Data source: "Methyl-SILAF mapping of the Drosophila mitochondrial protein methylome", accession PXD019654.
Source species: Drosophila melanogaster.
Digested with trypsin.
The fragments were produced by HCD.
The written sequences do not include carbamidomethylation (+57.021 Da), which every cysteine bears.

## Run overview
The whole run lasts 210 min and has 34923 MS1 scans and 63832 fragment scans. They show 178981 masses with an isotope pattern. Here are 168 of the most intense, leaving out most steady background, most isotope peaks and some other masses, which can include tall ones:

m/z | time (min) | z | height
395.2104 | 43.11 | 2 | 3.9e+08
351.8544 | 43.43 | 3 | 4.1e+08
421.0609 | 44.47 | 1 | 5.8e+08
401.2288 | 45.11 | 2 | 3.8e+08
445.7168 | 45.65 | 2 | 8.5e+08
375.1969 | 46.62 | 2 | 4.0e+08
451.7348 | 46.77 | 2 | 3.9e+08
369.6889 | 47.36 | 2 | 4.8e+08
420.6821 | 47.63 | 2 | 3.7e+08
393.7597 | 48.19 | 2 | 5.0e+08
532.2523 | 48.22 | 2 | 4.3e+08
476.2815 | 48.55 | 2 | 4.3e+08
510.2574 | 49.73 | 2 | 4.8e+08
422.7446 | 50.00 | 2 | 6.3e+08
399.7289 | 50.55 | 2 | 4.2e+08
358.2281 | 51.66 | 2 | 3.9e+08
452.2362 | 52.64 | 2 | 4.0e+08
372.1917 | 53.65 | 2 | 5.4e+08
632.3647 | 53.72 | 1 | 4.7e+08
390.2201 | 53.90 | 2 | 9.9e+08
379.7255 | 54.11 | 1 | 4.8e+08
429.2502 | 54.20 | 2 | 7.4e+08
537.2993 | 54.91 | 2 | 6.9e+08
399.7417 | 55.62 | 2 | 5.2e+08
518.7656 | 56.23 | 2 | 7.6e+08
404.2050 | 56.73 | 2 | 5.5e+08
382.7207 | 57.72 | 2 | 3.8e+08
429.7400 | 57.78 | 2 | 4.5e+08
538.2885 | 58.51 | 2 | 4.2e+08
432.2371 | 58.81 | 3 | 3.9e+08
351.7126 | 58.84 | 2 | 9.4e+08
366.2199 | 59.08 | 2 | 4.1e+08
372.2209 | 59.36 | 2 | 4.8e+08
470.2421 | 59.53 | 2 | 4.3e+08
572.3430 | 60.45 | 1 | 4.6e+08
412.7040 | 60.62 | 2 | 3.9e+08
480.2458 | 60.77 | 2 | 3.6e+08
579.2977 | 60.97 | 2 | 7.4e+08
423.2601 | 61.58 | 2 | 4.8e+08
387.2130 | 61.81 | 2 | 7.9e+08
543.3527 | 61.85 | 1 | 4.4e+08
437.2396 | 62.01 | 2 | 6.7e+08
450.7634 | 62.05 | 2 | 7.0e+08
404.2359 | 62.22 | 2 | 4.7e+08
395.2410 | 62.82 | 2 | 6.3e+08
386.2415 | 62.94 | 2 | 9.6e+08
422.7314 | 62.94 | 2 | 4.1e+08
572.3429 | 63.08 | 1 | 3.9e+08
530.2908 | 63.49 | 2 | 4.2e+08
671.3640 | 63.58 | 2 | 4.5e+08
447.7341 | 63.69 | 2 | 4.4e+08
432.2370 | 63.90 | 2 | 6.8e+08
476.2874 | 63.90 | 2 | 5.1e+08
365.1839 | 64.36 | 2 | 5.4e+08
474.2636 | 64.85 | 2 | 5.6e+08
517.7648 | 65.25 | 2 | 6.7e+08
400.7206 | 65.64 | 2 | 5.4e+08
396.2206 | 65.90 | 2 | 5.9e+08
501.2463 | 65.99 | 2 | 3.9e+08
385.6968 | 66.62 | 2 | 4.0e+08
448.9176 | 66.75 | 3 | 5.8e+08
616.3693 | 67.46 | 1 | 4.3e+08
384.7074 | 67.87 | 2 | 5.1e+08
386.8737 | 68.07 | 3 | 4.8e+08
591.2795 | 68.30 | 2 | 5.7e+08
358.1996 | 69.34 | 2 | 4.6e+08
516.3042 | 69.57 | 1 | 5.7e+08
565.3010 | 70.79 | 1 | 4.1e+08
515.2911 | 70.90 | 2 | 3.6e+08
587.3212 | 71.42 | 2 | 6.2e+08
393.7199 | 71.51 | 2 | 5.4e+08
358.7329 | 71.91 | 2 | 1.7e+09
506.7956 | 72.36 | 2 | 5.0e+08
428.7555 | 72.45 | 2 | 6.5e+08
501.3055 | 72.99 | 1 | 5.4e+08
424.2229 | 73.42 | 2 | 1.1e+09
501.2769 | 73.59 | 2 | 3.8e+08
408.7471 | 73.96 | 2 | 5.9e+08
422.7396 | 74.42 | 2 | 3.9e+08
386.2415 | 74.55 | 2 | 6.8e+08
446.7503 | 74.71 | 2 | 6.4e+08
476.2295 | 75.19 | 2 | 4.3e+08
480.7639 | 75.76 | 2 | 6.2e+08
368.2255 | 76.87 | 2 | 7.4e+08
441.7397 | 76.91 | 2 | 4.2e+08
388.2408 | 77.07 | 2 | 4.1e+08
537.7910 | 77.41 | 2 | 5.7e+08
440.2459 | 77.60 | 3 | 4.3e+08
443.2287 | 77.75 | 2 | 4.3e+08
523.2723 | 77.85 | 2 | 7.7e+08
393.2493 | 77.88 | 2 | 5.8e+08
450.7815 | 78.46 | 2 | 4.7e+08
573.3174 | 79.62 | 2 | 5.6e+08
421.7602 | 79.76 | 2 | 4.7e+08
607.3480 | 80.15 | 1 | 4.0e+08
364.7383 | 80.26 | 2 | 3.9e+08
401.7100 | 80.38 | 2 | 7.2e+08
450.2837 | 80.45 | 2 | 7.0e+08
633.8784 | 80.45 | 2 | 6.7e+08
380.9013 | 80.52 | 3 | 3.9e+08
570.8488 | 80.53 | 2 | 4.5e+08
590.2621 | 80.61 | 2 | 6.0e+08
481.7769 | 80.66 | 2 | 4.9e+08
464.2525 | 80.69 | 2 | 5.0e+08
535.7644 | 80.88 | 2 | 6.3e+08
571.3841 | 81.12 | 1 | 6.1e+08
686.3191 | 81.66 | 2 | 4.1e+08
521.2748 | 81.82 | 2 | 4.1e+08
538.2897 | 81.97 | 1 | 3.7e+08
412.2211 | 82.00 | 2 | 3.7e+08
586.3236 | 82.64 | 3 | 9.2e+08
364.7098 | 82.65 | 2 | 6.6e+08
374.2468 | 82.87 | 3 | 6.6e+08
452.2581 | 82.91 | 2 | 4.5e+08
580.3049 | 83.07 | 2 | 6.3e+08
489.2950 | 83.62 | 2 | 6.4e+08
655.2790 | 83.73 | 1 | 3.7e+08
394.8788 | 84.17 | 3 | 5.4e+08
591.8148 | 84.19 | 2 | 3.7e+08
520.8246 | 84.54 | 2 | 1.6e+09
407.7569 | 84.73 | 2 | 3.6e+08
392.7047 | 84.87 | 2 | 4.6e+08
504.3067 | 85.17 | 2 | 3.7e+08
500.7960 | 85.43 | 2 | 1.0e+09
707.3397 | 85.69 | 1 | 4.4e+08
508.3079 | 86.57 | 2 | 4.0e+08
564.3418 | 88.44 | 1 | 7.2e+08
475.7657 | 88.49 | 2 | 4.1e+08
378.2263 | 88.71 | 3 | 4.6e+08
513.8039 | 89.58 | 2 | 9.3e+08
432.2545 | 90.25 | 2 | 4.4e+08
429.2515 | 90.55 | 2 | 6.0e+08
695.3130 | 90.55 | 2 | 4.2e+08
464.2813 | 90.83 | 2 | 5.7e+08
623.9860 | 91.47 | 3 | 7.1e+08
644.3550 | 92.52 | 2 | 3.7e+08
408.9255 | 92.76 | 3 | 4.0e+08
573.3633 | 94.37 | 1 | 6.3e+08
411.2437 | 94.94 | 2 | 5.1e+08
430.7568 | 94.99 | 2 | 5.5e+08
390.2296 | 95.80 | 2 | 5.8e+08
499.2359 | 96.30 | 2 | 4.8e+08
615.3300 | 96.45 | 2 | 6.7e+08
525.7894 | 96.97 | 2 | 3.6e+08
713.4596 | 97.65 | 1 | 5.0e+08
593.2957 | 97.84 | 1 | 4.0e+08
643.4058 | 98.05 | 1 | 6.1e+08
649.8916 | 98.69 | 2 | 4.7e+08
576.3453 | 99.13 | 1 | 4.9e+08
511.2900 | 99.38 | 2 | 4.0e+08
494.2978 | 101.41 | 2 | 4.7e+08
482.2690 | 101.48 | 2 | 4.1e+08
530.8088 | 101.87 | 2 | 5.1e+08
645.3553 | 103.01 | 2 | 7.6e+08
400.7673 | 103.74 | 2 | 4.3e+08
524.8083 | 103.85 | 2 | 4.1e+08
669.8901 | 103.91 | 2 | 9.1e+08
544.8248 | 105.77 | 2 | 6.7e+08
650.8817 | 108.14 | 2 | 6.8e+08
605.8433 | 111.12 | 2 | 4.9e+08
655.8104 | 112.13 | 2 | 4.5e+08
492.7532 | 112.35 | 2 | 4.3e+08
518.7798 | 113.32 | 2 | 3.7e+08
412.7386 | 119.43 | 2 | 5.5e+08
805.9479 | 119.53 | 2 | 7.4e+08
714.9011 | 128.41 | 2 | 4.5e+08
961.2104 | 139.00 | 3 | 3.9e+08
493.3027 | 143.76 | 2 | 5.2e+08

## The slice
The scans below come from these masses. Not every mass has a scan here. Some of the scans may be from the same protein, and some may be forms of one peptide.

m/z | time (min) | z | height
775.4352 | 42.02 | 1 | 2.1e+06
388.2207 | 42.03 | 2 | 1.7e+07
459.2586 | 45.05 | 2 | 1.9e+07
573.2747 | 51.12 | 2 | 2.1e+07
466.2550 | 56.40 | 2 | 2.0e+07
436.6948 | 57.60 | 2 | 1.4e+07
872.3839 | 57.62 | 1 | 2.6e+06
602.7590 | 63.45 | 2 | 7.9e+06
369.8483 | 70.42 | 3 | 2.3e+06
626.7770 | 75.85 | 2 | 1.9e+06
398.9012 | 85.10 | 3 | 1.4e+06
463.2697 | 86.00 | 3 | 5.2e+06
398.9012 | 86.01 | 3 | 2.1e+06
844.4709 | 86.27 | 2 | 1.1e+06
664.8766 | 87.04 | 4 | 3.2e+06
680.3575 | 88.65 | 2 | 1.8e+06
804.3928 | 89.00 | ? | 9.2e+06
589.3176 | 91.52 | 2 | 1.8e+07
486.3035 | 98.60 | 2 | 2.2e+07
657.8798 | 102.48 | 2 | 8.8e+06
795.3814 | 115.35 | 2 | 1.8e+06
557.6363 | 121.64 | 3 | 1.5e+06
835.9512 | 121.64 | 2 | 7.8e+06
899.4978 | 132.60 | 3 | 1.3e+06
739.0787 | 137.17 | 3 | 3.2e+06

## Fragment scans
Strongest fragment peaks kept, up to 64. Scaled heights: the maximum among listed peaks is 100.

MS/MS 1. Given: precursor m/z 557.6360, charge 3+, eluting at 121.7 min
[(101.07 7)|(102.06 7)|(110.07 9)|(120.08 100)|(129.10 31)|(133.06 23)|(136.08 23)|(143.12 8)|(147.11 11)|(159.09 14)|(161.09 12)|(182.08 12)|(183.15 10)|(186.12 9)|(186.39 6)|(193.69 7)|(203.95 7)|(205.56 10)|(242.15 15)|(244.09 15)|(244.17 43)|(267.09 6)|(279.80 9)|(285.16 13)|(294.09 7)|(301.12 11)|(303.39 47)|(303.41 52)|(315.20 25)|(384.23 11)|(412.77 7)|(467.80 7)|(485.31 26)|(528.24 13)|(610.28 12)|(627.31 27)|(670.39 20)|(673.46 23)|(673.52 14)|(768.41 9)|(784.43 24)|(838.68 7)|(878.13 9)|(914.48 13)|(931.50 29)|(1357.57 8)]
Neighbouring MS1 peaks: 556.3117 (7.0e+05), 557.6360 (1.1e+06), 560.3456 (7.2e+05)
Plausible peptides:
  DQGLNVLFNNAGIAPK (confidence 99%)
Protein: LD36273p (sni, Q9W3H4)
Assigned peaks: 147.11 is y1 | 244.17 is y2 | 315.20 is y3 | 485.31 is y5 | 670.39 is y7 | 784.43 is y8 | 931.50 is y9 | 244.09 is b2 | 301.12 is b3 | 528.24 is b5 | 627.31 is b6 | 129.10 is y1-H2O | 914.48 is y9-NH3 | 610.28 is b6-NH3 | 242.15 is int(AGI) | 285.16 is int(GLN) | 384.23 is int(GLNV) | 101.07 is imm(Q) | 120.08 is imm(F)

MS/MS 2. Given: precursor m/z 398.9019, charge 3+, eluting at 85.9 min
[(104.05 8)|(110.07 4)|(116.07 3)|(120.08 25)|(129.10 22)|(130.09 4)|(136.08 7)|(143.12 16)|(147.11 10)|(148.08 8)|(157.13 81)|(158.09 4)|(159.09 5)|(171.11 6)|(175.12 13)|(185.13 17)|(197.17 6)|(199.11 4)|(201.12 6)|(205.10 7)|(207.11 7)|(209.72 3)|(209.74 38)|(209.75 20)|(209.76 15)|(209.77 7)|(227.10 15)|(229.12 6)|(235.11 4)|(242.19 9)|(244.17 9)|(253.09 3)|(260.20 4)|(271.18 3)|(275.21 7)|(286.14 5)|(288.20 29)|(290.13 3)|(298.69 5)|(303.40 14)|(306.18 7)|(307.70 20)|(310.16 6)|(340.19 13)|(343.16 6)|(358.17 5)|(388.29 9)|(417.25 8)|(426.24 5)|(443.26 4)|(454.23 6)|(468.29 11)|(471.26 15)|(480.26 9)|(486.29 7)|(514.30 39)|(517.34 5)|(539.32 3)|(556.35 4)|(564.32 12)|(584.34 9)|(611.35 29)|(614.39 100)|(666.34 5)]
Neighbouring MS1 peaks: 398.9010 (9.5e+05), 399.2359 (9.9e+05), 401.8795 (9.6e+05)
Plausible peptides:
  KNDILPPELR (confidence 99%)
Protein: 28S ribosomal protein S14, mitochondrial (A0JQ38)
Assigned peaks: 175.12 is y1 | 288.20 is y2 | 417.25 is y3 | 514.30 is y4 | 611.35 is y5 | 306.18 is y5++ | 358.17 is b3 | 471.26 is b4 | 584.34 is b5 | 158.09 is y1-NH3 | 271.18 is y2-NH3 | 454.23 is b4-NH3 | 443.26 is a4 | 556.35 is a5 | 340.19 is int(PEL) | 343.16 is int(NDI)

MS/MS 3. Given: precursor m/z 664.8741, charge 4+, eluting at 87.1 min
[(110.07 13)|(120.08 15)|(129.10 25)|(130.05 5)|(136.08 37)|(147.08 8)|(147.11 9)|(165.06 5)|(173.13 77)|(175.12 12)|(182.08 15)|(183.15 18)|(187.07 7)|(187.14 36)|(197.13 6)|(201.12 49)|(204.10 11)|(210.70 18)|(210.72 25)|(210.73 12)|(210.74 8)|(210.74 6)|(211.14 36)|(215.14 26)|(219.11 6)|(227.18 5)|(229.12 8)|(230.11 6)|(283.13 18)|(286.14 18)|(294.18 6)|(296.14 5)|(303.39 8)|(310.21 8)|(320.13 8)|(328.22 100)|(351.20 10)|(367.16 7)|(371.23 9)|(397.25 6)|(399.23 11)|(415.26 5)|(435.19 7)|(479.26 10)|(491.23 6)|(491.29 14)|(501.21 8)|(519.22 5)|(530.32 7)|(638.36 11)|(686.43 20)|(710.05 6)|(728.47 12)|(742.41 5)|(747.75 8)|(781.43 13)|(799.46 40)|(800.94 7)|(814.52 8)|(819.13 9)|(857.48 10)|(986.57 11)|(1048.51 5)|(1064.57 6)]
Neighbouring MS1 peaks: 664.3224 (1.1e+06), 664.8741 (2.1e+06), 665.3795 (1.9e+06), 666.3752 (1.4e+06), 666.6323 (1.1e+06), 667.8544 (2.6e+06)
Plausible peptides:
  SIITLDGNKLTQEQKGDKPTTIVR isolated at M+1 (confidence 85%)
  anything else (confidence 15%)
Protein: Fatty acid-binding protein, muscle (fabp, Q9VGM2)
Assigned peaks: 175.12 is y1 | 686.43 is y6 | 814.52 is y7 | 986.57 is y9 | 800.94 is y14++ | 857.48 is y15++ | 1064.57 is y19++ | 710.05 is y19+++ | 747.75 is y20+++ | 781.43 is y21+++ | 819.13 is y22+++ | 201.12 is b2 | 415.26 is b4 | 397.25 is b4-H2O | 173.13 is a2 | 286.14 is int(LDG) | 310.21 is int(IIT-H2O) | 328.22 is int(IIT)

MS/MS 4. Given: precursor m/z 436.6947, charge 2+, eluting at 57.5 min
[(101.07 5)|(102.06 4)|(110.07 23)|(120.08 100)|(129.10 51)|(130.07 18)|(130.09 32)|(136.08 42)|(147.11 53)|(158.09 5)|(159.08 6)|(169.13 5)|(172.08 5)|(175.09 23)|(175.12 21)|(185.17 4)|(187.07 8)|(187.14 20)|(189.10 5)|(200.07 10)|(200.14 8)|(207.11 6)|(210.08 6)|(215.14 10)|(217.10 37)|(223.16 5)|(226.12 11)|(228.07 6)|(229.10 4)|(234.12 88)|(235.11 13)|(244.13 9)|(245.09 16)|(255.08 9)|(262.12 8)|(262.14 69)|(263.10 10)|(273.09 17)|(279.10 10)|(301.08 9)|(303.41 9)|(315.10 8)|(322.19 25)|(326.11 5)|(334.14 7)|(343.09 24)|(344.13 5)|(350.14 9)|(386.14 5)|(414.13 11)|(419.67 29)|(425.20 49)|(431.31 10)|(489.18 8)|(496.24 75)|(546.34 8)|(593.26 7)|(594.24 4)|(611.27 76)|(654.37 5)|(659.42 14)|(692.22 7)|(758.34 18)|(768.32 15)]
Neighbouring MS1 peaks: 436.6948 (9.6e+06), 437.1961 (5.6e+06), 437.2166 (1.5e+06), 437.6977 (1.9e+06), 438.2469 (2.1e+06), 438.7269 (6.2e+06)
Plausible peptides:
  NFDAYDK (confidence 99%)
Protein: LD36273p (sni, Q9W3H4)
Assigned peaks: 147.11 is y1 | 262.14 is y2 | 425.20 is y3 | 496.24 is y4 | 611.27 is y5 | 758.34 is y6 | 262.12 is b2 | 129.10 is y1-H2O | 130.09 is y1-NH3 | 244.13 is y2-H2O | 593.26 is y5-H2O | 594.24 is y5-NH3 | 245.09 is b2-NH3 | 234.12 is a2 | 159.08 is int(DA-CO) | 187.07 is int(DA) | 207.11 is int(AY-CO) | 235.11 is int(AY) | 263.10 is int(FD) | 279.10 is int(YD) | 334.14 is int(FDA) | 350.14 is int(DAY) | 120.08 is imm(F) | 136.08 is imm(Y)

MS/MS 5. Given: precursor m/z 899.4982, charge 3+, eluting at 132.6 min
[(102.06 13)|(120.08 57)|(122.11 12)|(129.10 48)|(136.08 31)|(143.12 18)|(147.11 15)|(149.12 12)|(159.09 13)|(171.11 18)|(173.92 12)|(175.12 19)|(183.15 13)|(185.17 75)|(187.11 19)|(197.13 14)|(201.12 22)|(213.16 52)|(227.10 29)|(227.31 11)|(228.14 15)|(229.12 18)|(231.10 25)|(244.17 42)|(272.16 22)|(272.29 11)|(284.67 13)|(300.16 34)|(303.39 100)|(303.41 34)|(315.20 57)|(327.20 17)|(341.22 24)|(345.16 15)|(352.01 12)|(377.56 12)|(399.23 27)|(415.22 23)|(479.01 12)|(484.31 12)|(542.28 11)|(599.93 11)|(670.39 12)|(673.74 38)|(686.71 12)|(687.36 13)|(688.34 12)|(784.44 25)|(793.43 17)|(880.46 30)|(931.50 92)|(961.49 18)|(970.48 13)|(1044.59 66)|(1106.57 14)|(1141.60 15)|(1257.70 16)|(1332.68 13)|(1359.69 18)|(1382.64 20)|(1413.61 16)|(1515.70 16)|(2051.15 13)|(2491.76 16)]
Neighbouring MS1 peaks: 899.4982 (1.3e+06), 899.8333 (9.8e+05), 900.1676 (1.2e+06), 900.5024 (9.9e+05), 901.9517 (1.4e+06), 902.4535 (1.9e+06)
Compared with scan 1, the neutral mass is about 1025.59 Da heavier. Recurring here: scan 1's y1, y2, y3, y7, y8 and y9.
Plausible peptides:
  LVADIEGVTKDQGLNVLFNNAGIAPK (confidence 90%)
Protein: LD36273p (sni, Q9W3H4)
Assigned peaks: 147.11 is y1 | 244.17 is y2 | 315.20 is y3 | 670.39 is y7 | 784.44 is y8 | 931.50 is y9 | 1044.59 is y10 | 1257.70 is y12 | 213.16 is b2 | 399.23 is b4 | 129.10 is y1-H2O | 185.17 is a2 | 300.16 is int(ADI) | 327.20 is int(LNV) | 102.06 is imm(E) | 120.08 is imm(F)

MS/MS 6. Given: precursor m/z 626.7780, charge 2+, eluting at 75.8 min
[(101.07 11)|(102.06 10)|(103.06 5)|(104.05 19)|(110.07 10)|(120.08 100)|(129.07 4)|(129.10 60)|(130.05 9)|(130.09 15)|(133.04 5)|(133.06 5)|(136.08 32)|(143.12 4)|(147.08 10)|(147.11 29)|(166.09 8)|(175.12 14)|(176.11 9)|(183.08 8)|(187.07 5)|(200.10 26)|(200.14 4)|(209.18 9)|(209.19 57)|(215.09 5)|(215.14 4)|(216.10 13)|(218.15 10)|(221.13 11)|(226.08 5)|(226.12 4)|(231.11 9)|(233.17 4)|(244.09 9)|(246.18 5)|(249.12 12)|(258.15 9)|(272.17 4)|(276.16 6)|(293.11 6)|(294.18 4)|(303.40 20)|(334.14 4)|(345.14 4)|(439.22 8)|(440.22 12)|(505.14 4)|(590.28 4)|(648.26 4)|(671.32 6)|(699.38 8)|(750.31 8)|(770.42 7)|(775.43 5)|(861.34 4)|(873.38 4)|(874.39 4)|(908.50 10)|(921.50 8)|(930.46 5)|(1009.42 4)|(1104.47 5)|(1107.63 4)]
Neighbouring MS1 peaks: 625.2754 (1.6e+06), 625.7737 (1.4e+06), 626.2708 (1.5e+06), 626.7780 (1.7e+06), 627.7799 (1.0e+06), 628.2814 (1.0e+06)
Plausible peptides: unidentified

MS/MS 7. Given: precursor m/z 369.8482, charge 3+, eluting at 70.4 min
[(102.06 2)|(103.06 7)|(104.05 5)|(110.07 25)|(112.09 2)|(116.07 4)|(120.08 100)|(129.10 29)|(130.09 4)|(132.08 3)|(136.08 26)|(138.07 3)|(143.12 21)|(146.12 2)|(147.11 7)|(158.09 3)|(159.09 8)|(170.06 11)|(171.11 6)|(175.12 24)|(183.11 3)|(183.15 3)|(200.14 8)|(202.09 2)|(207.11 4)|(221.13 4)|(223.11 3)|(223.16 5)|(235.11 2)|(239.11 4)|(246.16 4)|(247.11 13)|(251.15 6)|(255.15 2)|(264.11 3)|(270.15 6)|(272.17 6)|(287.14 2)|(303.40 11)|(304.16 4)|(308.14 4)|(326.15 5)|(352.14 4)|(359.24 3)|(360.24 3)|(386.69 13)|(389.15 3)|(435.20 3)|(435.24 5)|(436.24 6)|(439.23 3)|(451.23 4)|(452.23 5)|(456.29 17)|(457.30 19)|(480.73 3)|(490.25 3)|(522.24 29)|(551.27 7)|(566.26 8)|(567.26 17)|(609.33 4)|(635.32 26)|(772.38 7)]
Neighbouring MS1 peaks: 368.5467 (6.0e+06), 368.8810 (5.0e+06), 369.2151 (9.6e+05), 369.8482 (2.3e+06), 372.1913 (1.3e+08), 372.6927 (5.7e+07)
Plausible peptides:
  FSTHLSMER (confidence 99%)
Protein: LP09246p (Dmel\CG17715, Q8SYF7)
Assigned peaks: 175.12 is y1 | 304.16 is y2 | 435.20 is y3 | 522.24 is y4 | 635.32 is y5 | 772.38 is y6 | 386.69 is y6++ | 480.73 is y8++ | 235.11 is b2 | 158.09 is y1-NH3 | 287.14 is y2-NH3 | 207.11 is a2 | 223.16 is int(HL-CO) | 239.11 is int(TH) | 251.15 is int(HL) | 308.14 is int(STH-H2O) | 326.15 is int(STH) | 439.23 is int(STHL) | 102.06 is imm(E) | 104.05 is imm(M) | 110.07 is imm(H) | 112.09 is imm(R-NH3) | 120.08 is imm(F)

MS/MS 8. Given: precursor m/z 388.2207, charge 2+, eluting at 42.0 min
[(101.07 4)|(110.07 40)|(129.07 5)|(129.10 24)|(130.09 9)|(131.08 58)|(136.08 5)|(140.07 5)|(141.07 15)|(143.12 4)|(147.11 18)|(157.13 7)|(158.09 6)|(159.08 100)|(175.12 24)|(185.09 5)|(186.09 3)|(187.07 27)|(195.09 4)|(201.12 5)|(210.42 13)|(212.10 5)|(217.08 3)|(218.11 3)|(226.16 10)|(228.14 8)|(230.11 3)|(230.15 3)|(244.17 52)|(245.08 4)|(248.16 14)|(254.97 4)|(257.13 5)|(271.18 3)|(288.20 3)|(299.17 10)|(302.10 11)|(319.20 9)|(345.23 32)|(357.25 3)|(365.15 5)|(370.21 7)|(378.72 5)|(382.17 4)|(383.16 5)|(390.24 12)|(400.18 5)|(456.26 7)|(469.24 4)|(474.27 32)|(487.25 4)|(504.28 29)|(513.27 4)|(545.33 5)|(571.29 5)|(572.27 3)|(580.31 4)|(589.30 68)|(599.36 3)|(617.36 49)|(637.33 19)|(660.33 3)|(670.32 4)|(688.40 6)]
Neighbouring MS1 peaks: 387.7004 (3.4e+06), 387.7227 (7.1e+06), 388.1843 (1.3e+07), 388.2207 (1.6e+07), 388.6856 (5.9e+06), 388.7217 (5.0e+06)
Plausible peptides:
  SALNAATK (confidence 99%)
Protein: LD36273p (sni, Q9W3H4)
Assigned peaks: 147.11 is y1 | 248.16 is y2 | 319.20 is y3 | 390.24 is y4 | 504.28 is y5 | 617.36 is y6 | 688.40 is y7 | 159.08 is b2 | 129.10 is y1-H2O | 130.09 is y1-NH3 | 230.15 is y2-H2O | 487.25 is y5-NH3 | 599.36 is y6-H2O | 141.07 is b2-H2O | 131.08 is a2 | 244.17 is a3 | 158.09 is int(NA-CO) | 186.09 is int(NA) | 228.14 is int(LN) | 257.13 is int(NAA) | 299.17 is int(ALN) | 370.21 is int(ALNA)

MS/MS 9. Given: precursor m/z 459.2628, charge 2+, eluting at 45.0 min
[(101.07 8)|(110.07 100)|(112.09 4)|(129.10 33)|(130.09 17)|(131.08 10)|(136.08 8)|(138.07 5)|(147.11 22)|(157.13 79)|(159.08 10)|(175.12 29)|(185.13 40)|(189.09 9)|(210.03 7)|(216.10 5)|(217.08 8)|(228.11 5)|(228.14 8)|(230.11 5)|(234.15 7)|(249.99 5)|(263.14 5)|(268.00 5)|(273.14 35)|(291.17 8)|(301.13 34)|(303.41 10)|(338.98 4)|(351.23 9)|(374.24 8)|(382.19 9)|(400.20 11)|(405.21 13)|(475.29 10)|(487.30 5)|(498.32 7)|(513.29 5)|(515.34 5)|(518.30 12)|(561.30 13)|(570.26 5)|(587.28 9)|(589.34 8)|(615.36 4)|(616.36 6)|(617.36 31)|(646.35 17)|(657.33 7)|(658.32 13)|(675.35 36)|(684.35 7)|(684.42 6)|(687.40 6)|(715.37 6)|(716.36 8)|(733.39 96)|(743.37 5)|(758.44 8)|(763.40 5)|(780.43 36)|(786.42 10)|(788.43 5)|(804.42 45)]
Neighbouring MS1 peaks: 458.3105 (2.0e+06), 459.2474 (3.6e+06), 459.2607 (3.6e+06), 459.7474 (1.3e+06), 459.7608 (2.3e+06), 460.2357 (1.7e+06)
Plausible peptides:
  LAEVMNLK (confidence 80%)
  anything else (confidence 20%)
Protein: Anoctamin (Dmel\CG6938, M9PI24), if the peptide is right
Assigned peaks: 147.11 is y1 | 374.24 is y3 | 733.39 is y6 | 804.42 is y7 | 185.13 is b2 | 658.32 is b6 | 129.10 is y1-H2O | 130.09 is y1-NH3 | 715.37 is y6-H2O | 716.36 is y6-NH3 | 786.42 is y7-H2O | 157.13 is a2
Likely co-fragmented peptide: HYVLNGSK, 2+, precursor 459.25. Ions: 234.15 is y2 | 291.17 is y3 | 301.13 is b2 | 400.20 is b3 | 405.21 is y4 | 513.29 is b4 | 518.30 is y5 | 617.36 is y6 | 684.35 is b6 | 780.43 is y7

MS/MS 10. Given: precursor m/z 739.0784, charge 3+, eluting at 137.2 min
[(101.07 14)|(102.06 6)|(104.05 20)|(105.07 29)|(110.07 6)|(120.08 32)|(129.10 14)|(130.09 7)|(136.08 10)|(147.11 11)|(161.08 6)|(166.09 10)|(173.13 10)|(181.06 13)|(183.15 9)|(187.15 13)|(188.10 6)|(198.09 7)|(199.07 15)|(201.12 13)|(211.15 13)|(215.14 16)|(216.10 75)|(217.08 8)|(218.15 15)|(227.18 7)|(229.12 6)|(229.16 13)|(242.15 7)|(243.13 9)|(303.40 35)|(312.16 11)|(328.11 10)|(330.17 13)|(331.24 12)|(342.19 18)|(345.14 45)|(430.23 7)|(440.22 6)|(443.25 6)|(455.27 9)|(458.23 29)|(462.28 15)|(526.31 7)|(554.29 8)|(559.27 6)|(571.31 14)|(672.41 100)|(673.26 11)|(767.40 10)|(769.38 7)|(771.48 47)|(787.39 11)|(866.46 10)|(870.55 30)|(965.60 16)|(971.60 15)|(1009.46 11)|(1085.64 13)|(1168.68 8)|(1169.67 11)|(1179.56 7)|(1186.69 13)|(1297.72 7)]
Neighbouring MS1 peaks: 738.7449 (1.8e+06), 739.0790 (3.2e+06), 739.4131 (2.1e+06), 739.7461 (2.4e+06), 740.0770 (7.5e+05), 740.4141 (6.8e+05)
Plausible peptides:
  SQELLDTLQTNTVVPIMLAK isolated at M+1 (confidence 99%)
Protein: LD36273p (sni, Q9W3H4)
Assigned peaks: 147.11 is y1 | 218.15 is y2 | 331.24 is y3 | 462.28 is y4 | 672.41 is y6 | 771.48 is y7 | 870.55 is y8 | 971.60 is y9 | 1085.64 is y10 | 1186.69 is y11 | 216.10 is b2 | 345.14 is b3 | 458.23 is b4 | 571.31 is b5 | 787.39 is b7 | 129.10 is y1-H2O | 130.09 is y1-NH3 | 201.12 is y2-NH3 | 1168.68 is y11-H2O | 1169.67 is y11-NH3 | 1297.72 is y12-NH3 | 198.09 is b2-H2O | 199.07 is b2-NH3 | 328.11 is b3-NH3 | 440.22 is b4-H2O | 554.29 is b5-NH3 | 769.38 is b7-H2O | 188.10 is a2 | 430.23 is a4 | 183.15 is int(PI-CO) | 187.15 is int(TL-CO) | 211.15 is int(PI) | 215.14 is int(TL) | 217.08 is int(DT) | 227.18 is int(LL) | 229.12 is int(LD) | 242.15 is int(LQ) | 243.13 is int(EL) | 312.16 is int(LDT-H2O) | 330.17 is int(LDT) | 342.19 is int(PIM) | 443.25 is int(LLDT) | 455.27 is int(PIML) | 526.31 is int(PIMLA) | 101.07 is imm(Q) | 102.06 is imm(E) | 104.05 is imm(M)

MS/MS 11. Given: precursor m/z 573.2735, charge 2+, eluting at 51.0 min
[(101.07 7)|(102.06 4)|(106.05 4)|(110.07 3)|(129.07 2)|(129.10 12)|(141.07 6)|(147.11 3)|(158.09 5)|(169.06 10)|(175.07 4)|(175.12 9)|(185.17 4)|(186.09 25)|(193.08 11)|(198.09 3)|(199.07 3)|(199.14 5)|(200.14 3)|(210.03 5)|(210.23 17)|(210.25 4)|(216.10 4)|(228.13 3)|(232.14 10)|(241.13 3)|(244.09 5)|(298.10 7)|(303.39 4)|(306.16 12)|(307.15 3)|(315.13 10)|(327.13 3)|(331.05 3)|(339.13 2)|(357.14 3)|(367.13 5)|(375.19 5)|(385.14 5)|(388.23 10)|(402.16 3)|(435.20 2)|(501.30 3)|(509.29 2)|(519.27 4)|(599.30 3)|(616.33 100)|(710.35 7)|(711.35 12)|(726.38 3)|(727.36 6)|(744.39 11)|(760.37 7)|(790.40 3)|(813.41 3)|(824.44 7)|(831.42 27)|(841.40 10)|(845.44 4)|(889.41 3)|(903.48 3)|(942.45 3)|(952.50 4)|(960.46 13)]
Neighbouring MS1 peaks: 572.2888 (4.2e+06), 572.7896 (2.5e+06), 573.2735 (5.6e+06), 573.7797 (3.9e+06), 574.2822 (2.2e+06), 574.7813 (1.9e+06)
Plausible peptides:
  ANESQPMGVGR (confidence 99%)
Protein: LD36273p (sni, Q9W3H4)
Assigned peaks: 175.12 is y1 | 232.14 is y2 | 388.23 is y4 | 519.27 is y5 | 616.33 is y6 | 744.39 is y7 | 831.42 is y8 | 960.46 is y9 | 186.09 is b2 | 315.13 is b3 | 402.16 is b4 | 599.30 is y6-NH3 | 727.36 is y7-NH3 | 813.41 is y8-H2O | 942.45 is y9-H2O | 169.06 is b2-NH3 | 298.10 is b3-NH3 | 385.14 is b4-NH3 | 158.09 is a2 | 198.09 is int(SQ-H2O) | 216.10 is int(SQ) | 244.09 is int(NE) | 101.07 is imm(Q) | 102.06 is imm(E)
Likely co-fragmented peptide: TREPVEEMR, 2+, precursor 573.79. Ions: 306.16 is y2 | 435.20 is y3 | 760.37 is y6 | 841.40 is b7 | 889.41 is y7

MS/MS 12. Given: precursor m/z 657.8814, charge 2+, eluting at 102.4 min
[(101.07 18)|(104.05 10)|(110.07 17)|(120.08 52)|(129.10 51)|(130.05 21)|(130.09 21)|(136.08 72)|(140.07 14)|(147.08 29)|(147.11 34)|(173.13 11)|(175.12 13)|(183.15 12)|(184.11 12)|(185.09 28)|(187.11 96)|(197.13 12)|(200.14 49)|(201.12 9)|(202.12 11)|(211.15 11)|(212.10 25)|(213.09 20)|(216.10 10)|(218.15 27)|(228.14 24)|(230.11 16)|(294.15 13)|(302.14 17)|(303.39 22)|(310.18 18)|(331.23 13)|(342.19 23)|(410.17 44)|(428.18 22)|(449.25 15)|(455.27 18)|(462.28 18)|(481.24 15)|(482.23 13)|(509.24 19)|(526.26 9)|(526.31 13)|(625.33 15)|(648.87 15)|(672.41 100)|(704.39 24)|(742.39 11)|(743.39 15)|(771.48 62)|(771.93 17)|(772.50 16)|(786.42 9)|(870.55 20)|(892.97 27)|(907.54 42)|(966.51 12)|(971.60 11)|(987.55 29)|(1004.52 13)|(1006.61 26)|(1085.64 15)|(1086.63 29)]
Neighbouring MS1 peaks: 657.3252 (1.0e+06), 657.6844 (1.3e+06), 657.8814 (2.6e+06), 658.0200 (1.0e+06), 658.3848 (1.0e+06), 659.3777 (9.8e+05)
Plausible peptides:
  QTNTVVPIMLAK (confidence 99%)
Protein: LD36273p (sni, Q9W3H4)
Assigned peaks: 147.11 is y1 | 218.15 is y2 | 331.23 is y3 | 462.28 is y4 | 672.41 is y6 | 771.48 is y7 | 870.55 is y8 | 971.60 is y9 | 1085.64 is y10 | 230.11 is b2 | 129.10 is y1-H2O | 130.09 is y1-NH3 | 200.14 is y2-H2O | 201.12 is y2-NH3 | 212.10 is b2-H2O | 213.09 is b2-NH3 | 428.18 is b4-NH3 | 526.26 is b5-H2O | 625.33 is b6-H2O | 966.51 is b9-H2O | 101.07 is a1 | 202.12 is a2 | 648.87 is prec-H2O++ | 342.19 is int(PIM) | 455.27 is int(PIML) | 526.31 is int(PIMLA) | 104.05 is imm(M)

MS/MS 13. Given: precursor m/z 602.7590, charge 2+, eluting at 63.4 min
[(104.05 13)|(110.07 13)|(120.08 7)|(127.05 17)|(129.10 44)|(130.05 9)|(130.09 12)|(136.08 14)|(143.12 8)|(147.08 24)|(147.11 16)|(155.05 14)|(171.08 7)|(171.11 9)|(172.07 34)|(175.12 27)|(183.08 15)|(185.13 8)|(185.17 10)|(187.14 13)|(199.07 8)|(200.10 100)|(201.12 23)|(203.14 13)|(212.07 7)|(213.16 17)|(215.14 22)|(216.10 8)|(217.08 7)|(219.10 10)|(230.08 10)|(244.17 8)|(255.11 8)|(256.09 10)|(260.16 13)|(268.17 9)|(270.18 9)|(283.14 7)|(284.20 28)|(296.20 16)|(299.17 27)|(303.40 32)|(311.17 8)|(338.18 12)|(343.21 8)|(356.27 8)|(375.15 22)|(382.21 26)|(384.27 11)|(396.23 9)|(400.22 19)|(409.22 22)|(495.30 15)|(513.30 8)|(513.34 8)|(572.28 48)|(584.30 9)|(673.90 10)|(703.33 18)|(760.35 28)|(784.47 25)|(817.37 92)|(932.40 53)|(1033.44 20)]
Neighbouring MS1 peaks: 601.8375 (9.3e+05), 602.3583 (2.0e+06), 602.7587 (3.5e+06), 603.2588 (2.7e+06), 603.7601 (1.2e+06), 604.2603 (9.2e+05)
Plausible peptides:
  GNTDGGMYAYR (confidence 99%)
Protein: LD36273p (sni, Q9W3H4)
Assigned peaks: 175.12 is y1 | 338.18 is y2 | 409.22 is y3 | 572.28 is y4 | 703.33 is y5 | 760.35 is y6 | 817.37 is y7 | 932.40 is y8 | 1033.44 is y9 | 172.07 is b2 | 155.05 is b2-NH3 | 255.11 is b3-H2O | 256.09 is b3-NH3 | 230.08 is int(DGG) | 104.05 is imm(M) | 136.08 is imm(Y)

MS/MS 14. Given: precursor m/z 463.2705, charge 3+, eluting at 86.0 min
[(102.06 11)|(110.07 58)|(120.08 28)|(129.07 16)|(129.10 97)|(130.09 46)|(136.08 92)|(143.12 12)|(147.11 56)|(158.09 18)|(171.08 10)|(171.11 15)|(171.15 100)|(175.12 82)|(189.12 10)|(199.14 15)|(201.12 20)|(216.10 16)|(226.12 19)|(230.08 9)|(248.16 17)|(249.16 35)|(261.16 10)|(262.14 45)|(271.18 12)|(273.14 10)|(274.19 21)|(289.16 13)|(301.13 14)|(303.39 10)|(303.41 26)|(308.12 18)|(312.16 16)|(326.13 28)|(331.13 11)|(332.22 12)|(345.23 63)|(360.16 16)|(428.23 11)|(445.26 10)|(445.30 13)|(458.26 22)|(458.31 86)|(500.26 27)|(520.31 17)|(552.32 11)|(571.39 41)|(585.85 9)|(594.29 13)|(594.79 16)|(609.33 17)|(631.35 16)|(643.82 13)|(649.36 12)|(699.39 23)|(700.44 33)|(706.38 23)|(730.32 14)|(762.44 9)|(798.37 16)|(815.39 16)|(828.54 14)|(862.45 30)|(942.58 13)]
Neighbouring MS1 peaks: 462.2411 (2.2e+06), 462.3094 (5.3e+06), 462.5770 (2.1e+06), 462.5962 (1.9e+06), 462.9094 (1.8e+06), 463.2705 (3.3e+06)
Plausible peptides:
  TNDLNKEILAVR isolated at M+2 (confidence 90%)
Protein: Peroxisomal membrane protein PEX14 (Pex14, Q9VPB8)
Assigned peaks: 175.12 is y1 | 274.19 is y2 | 345.23 is y3 | 458.31 is y4 | 571.39 is y5 | 700.44 is y6 | 828.54 is y7 | 942.58 is y8 | 585.85 is y10++ | 216.10 is b2 | 331.13 is b3 | 815.39 is b7 | 158.09 is y1-NH3 | 798.37 is b7-NH3 | 102.06 is imm(E)

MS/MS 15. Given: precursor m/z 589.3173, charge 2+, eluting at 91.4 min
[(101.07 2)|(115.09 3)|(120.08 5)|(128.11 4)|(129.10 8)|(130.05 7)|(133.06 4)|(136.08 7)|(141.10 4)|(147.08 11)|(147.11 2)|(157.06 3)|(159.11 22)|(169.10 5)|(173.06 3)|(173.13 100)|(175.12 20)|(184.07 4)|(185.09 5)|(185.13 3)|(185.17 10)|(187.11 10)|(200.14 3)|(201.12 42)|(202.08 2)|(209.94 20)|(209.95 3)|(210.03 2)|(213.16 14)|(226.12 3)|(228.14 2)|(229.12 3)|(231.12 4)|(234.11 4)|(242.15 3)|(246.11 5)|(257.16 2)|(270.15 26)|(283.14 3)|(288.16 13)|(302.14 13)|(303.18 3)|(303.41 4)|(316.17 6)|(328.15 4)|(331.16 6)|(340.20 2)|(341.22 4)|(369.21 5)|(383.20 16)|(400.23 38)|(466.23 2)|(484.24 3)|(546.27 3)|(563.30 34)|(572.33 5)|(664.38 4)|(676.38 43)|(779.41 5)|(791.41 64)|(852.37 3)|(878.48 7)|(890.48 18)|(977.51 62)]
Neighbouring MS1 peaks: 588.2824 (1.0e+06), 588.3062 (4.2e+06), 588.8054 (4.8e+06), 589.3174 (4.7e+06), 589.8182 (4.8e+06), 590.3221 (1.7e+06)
Plausible peptides:
  SLSVDLYPQR (confidence 99%)
Protein: LD36273p (sni, Q9W3H4)
Assigned peaks: 175.12 is y1 | 303.18 is y2 | 400.23 is y3 | 563.30 is y4 | 676.38 is y5 | 791.41 is y6 | 890.48 is y7 | 977.51 is y8 | 201.12 is b2 | 288.16 is b3 | 383.20 is y3-NH3 | 546.27 is y4-NH3 | 270.15 is b3-H2O | 369.21 is b4-H2O | 484.24 is b5-H2O | 173.13 is a2 | 159.11 is int(SV-CO) | 169.10 is int(SV-H2O) | 187.11 is int(SV) | 226.12 is int(PQ) | 229.12 is int(DL) | 302.14 is int(SVD) | 101.07 is imm(Q) | 136.08 is imm(Y)

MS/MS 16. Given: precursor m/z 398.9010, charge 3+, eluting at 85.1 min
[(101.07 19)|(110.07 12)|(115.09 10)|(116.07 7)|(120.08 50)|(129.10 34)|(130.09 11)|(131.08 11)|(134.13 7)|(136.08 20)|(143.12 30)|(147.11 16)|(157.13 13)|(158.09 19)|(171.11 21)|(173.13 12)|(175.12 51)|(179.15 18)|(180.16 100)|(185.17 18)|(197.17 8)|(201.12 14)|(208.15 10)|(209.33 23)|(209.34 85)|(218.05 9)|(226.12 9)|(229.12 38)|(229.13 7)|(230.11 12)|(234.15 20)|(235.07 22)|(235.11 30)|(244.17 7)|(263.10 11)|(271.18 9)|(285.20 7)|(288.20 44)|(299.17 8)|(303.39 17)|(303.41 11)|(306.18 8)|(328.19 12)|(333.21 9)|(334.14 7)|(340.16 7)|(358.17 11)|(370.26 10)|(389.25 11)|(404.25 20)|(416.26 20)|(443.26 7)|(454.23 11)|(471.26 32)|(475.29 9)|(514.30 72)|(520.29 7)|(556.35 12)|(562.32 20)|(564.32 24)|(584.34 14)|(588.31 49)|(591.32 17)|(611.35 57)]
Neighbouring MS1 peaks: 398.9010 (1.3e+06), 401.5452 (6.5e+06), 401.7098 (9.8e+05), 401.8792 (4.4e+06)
The same precursor as scan 2. The peaks in common include that scan's b3, b4, b5, y1, y2, y4, y5 and y5++.
Plausible peptides:
  KNDILPPELR (confidence 99%)
Protein: 28S ribosomal protein S14, mitochondrial (A0JQ38)
Assigned peaks: 175.12 is y1 | 288.20 is y2 | 514.30 is y4 | 611.35 is y5 | 306.18 is y5++ | 358.17 is b3 | 471.26 is b4 | 584.34 is b5 | 158.09 is y1-NH3 | 271.18 is y2-NH3 | 226.12 is b2-NH3 | 340.16 is b3-H2O | 454.23 is b4-NH3 | 443.26 is a4 | 556.35 is a5

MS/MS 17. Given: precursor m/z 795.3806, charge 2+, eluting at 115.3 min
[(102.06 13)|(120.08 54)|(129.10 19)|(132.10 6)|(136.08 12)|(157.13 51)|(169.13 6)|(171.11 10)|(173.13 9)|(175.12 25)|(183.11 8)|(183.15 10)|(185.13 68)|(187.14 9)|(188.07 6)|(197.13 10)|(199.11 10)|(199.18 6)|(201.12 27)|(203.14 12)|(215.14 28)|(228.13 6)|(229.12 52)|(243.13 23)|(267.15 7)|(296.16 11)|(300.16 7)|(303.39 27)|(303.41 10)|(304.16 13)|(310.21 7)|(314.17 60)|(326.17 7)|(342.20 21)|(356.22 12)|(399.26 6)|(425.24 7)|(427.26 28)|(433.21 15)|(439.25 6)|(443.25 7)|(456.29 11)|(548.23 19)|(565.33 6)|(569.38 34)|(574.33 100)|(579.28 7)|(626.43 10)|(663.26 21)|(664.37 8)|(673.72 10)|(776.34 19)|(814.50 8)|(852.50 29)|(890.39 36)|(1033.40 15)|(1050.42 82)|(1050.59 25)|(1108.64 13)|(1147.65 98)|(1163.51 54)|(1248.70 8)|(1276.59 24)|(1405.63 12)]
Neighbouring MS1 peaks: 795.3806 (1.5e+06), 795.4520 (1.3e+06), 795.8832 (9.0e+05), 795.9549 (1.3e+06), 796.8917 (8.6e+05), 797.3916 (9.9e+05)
Plausible peptides:
  ALELLCNLDDEER (confidence 99%)
Protein: LP09246p (Dmel\CG17715, Q8SYF7)
Assigned peaks: 175.12 is y1 | 304.16 is y2 | 433.21 is y3 | 548.23 is y4 | 663.26 is y5 | 776.34 is y6 | 890.39 is y7 | 1050.42 is y8 | 1163.51 is y9 | 1276.59 is y10 | 1405.63 is y11 | 185.13 is b2 | 314.17 is b3 | 427.26 is b4 | 1033.40 is y8-NH3 | 296.16 is b3-H2O | 157.13 is a2 | 399.26 is a4 | 201.12 is int(LD-CO) | 215.14 is int(LE-CO) | 228.13 is int(NL) | 229.12 is int(LD) | 243.13 is int(LE) | 356.22 is int(LEL) | 102.06 is imm(E)

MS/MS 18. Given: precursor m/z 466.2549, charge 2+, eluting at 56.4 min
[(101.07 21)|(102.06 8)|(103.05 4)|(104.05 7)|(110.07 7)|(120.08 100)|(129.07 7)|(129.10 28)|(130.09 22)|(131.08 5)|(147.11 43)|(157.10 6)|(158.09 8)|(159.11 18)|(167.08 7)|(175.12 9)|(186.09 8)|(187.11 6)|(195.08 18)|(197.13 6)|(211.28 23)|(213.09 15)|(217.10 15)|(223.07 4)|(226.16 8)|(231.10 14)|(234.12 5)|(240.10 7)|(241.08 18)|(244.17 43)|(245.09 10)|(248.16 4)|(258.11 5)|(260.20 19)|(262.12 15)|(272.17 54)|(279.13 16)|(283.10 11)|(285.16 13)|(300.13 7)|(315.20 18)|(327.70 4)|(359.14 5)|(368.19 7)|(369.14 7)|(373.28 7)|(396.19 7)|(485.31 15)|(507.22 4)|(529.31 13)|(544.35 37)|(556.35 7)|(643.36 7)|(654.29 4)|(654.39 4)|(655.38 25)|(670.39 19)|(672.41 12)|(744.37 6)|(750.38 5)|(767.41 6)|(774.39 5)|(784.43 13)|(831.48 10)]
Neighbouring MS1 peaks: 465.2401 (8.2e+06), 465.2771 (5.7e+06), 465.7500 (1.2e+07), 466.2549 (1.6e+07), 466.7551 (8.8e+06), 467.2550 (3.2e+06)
Relative to scan 1, the neutral mass is about 739.39 Da lighter. The peaks in common include scan 1's y1, y2, y3, y5, y7 and y8.
Plausible peptides:
  FNNAGIAPK (confidence 99%)
Protein: LD36273p (sni, Q9W3H4)
Assigned peaks: 147.11 is y1 | 244.17 is y2 | 315.20 is y3 | 485.31 is y5 | 556.35 is y6 | 670.39 is y7 | 784.43 is y8 | 262.12 is b2 | 129.10 is y1-H2O | 130.09 is y1-NH3 | 226.16 is y2-H2O | 767.41 is y8-NH3 | 245.09 is b2-NH3 | 359.14 is b3-NH3 | 234.12 is a2 | 300.13 is int(NNA) | 120.08 is imm(F)

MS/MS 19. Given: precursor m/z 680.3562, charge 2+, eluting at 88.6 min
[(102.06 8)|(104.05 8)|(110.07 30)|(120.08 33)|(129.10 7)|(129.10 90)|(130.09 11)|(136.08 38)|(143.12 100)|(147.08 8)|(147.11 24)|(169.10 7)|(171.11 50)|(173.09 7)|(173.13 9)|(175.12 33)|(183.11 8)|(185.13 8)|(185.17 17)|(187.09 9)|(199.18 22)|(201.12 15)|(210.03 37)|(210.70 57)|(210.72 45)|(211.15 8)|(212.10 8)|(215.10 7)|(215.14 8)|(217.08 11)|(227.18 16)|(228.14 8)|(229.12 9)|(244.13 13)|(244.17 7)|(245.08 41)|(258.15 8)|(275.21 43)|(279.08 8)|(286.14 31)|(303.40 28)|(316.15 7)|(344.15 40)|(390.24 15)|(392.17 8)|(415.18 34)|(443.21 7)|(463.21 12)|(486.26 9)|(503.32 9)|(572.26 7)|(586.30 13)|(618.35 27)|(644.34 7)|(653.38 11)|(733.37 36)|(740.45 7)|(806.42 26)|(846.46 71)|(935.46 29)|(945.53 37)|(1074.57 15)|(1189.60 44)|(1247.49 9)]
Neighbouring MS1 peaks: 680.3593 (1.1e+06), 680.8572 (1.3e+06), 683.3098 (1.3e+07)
Plausible peptides:
  AVDEVLDDIDKK (confidence 99%)
Protein: Peroxisomal membrane protein PEX14 (Pex14, Q9VPB8)
Assigned peaks: 147.11 is y1 | 275.21 is y2 | 390.24 is y3 | 503.32 is y4 | 618.35 is y5 | 733.37 is y6 | 846.46 is y7 | 945.53 is y8 | 1074.57 is y9 | 1189.60 is y10 | 171.11 is b2 | 286.14 is b3 | 415.18 is b4 | 129.10 is y1-H2O | 130.09 is y1-NH3 | 586.30 is y10-H2O++ | 143.12 is a2 | 258.15 is a3 | 201.12 is int(EV-CO) | 215.10 is int(VD) | 217.08 is int(DE-CO) | 229.12 is int(EV) | 244.13 is int(DK) | 245.08 is int(DE) | 344.15 is int(VDE) | 443.21 is int(VDEV) | 102.06 is imm(E)

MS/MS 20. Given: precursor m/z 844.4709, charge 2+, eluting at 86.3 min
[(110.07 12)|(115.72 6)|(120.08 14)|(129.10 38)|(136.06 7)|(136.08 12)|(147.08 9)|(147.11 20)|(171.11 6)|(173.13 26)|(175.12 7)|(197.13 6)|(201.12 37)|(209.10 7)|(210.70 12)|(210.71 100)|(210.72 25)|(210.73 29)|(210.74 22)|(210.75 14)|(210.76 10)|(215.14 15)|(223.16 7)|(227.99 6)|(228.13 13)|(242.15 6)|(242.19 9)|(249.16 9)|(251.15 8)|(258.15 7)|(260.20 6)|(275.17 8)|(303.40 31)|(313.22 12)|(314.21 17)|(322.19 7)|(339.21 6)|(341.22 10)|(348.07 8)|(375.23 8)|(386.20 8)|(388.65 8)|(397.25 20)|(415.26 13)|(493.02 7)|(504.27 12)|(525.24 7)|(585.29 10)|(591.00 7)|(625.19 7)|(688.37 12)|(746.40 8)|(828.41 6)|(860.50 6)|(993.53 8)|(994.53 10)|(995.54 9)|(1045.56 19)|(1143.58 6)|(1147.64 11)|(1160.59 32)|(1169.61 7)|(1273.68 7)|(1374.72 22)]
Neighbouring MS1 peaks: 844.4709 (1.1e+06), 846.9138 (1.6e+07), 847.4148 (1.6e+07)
Plausible peptides:
  SIITLDGNKLTQEQK (confidence 99%)
Protein: Fatty acid-binding protein, muscle (fabp, Q9VGM2)
Assigned peaks: 147.11 is y1 | 275.17 is y2 | 746.40 is y6 | 1045.56 is y9 | 1160.59 is y10 | 1273.68 is y11 | 1374.72 is y12 | 201.12 is b2 | 314.21 is b3 | 415.26 is b4 | 129.10 is y1-H2O | 258.15 is y2-NH3 | 386.20 is y3-H2O | 397.25 is b4-H2O | 173.13 is a2

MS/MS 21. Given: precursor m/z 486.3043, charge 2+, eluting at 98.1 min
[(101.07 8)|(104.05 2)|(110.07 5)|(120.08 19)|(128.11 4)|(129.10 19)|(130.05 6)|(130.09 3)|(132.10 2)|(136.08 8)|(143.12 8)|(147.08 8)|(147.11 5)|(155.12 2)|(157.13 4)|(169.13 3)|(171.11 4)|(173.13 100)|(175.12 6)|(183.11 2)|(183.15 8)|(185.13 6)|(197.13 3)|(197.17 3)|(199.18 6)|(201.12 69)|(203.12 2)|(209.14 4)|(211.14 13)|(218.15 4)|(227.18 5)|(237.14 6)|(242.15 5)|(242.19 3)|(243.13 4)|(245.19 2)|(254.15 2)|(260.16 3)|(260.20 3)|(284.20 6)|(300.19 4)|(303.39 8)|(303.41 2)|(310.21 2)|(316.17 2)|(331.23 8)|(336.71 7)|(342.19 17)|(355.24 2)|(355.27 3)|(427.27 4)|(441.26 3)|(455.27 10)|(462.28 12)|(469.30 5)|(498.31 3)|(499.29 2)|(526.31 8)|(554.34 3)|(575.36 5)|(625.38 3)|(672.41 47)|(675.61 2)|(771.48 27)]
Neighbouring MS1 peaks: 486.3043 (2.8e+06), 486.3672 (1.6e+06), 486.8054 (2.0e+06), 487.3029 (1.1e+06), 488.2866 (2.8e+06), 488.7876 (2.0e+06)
Compared with scan 12, the neutral mass is about 343.15 Da lighter. The peaks in common include scan 12's y1, y2, y3, y4, y6 and y7.
Plausible peptides:
  TVVPIMLAK (confidence 99%)
Protein: LD36273p (sni, Q9W3H4)
Assigned peaks: 147.11 is y1 | 218.15 is y2 | 331.23 is y3 | 462.28 is y4 | 575.36 is y5 | 672.41 is y6 | 336.71 is y6++ | 771.48 is y7 | 201.12 is b2 | 300.19 is b3 | 129.10 is y1-H2O | 130.09 is y1-NH3 | 183.11 is b2-H2O | 173.13 is a2 | 157.13 is int(LA-CO) | 169.13 is int(VP-CO) | 183.15 is int(PI-CO) | 185.13 is int(LA) | 197.13 is int(VP) | 211.14 is int(PI) | 310.21 is int(VPI) | 316.17 is int(MLA) | 342.19 is int(PIM) | 441.26 is int(VPIM) | 455.27 is int(PIML) | 526.31 is int(PIMLA) | 104.05 is imm(M)

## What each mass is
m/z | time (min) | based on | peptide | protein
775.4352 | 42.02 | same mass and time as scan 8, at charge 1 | SALNAATK | sni
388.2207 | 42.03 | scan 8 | SALNAATK | sni
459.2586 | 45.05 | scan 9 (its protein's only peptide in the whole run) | LAEVMNLK (uncertain) | Anoctamin (M9PI24), if the peptide is right (rests on one peptide)
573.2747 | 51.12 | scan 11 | ANESQPMGVGR | sni
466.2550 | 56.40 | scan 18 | FNNAGIAPK | sni
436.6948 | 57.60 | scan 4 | NFDAYDK | sni
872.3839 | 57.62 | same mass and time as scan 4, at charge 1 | NFDAYDK | sni
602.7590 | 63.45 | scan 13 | GNTDGGMYAYR | sni
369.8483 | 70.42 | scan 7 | FSTHLSMER | LP09246p (Q8SYF7)
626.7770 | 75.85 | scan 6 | unassigned | -
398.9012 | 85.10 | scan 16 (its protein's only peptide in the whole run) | KNDILPPELR | 28S ribosomal protein S14, mitochondrial (A0JQ38) (rests on one peptide)
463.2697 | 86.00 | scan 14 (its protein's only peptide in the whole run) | TNDLNKEILAVR isolated at M+2 | Pex14 (rests on one peptide)
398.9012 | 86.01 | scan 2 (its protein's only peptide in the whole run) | KNDILPPELR | 28S ribosomal protein S14, mitochondrial (A0JQ38) (rests on one peptide)
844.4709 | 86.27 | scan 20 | SIITLDGNKLTQEQK | fabp
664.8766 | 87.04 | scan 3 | SIITLDGNKLTQEQKGDKPTTIVR isolated at M+1 | fabp
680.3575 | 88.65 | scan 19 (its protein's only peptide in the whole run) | AVDEVLDDIDKK | Pex14 (rests on one peptide)
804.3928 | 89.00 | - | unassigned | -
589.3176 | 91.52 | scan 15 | SLSVDLYPQR | sni
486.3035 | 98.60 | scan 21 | TVVPIMLAK | sni
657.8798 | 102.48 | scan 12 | QTNTVVPIMLAK | sni
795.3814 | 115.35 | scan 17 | ALELLCNLDDEER | LP09246p (Q8SYF7)
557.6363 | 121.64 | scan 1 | DQGLNVLFNNAGIAPK | sni
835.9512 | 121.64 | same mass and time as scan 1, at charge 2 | DQGLNVLFNNAGIAPK | sni
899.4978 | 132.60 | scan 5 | LVADIEGVTKDQGLNVLFNNAGIAPK | sni
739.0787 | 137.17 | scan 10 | SQELLDTLQTNTVVPIMLAK isolated at M+1 | sni

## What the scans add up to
- Scans 1, 4, 5, 8, 10, 11, 12, 13, 15, 18 and 21: 11 peptides of LD36273p (sni, Q9W3H4). These scans cover residues 63-95, 104-123, 135-145, 160-170 and 174-191 of its 247 residues.
- Scans 3 and 20: 2 peptides of Fatty acid-binding protein, muscle (fabp, Q9VGM2). These scans cover residues 82-105 of its 130 residues.
- Scans 7 and 17: 2 peptides of LP09246p (Dmel\CG17715, Q8SYF7). These scans cover residues 51-72 of its 274 residues.
- Scans 14 and 19: 2 peptides of Peroxisomal membrane protein PEX14 (Pex14, Q9VPB8). These scans cover residues 153-164 and 169-180 of its 280 residues.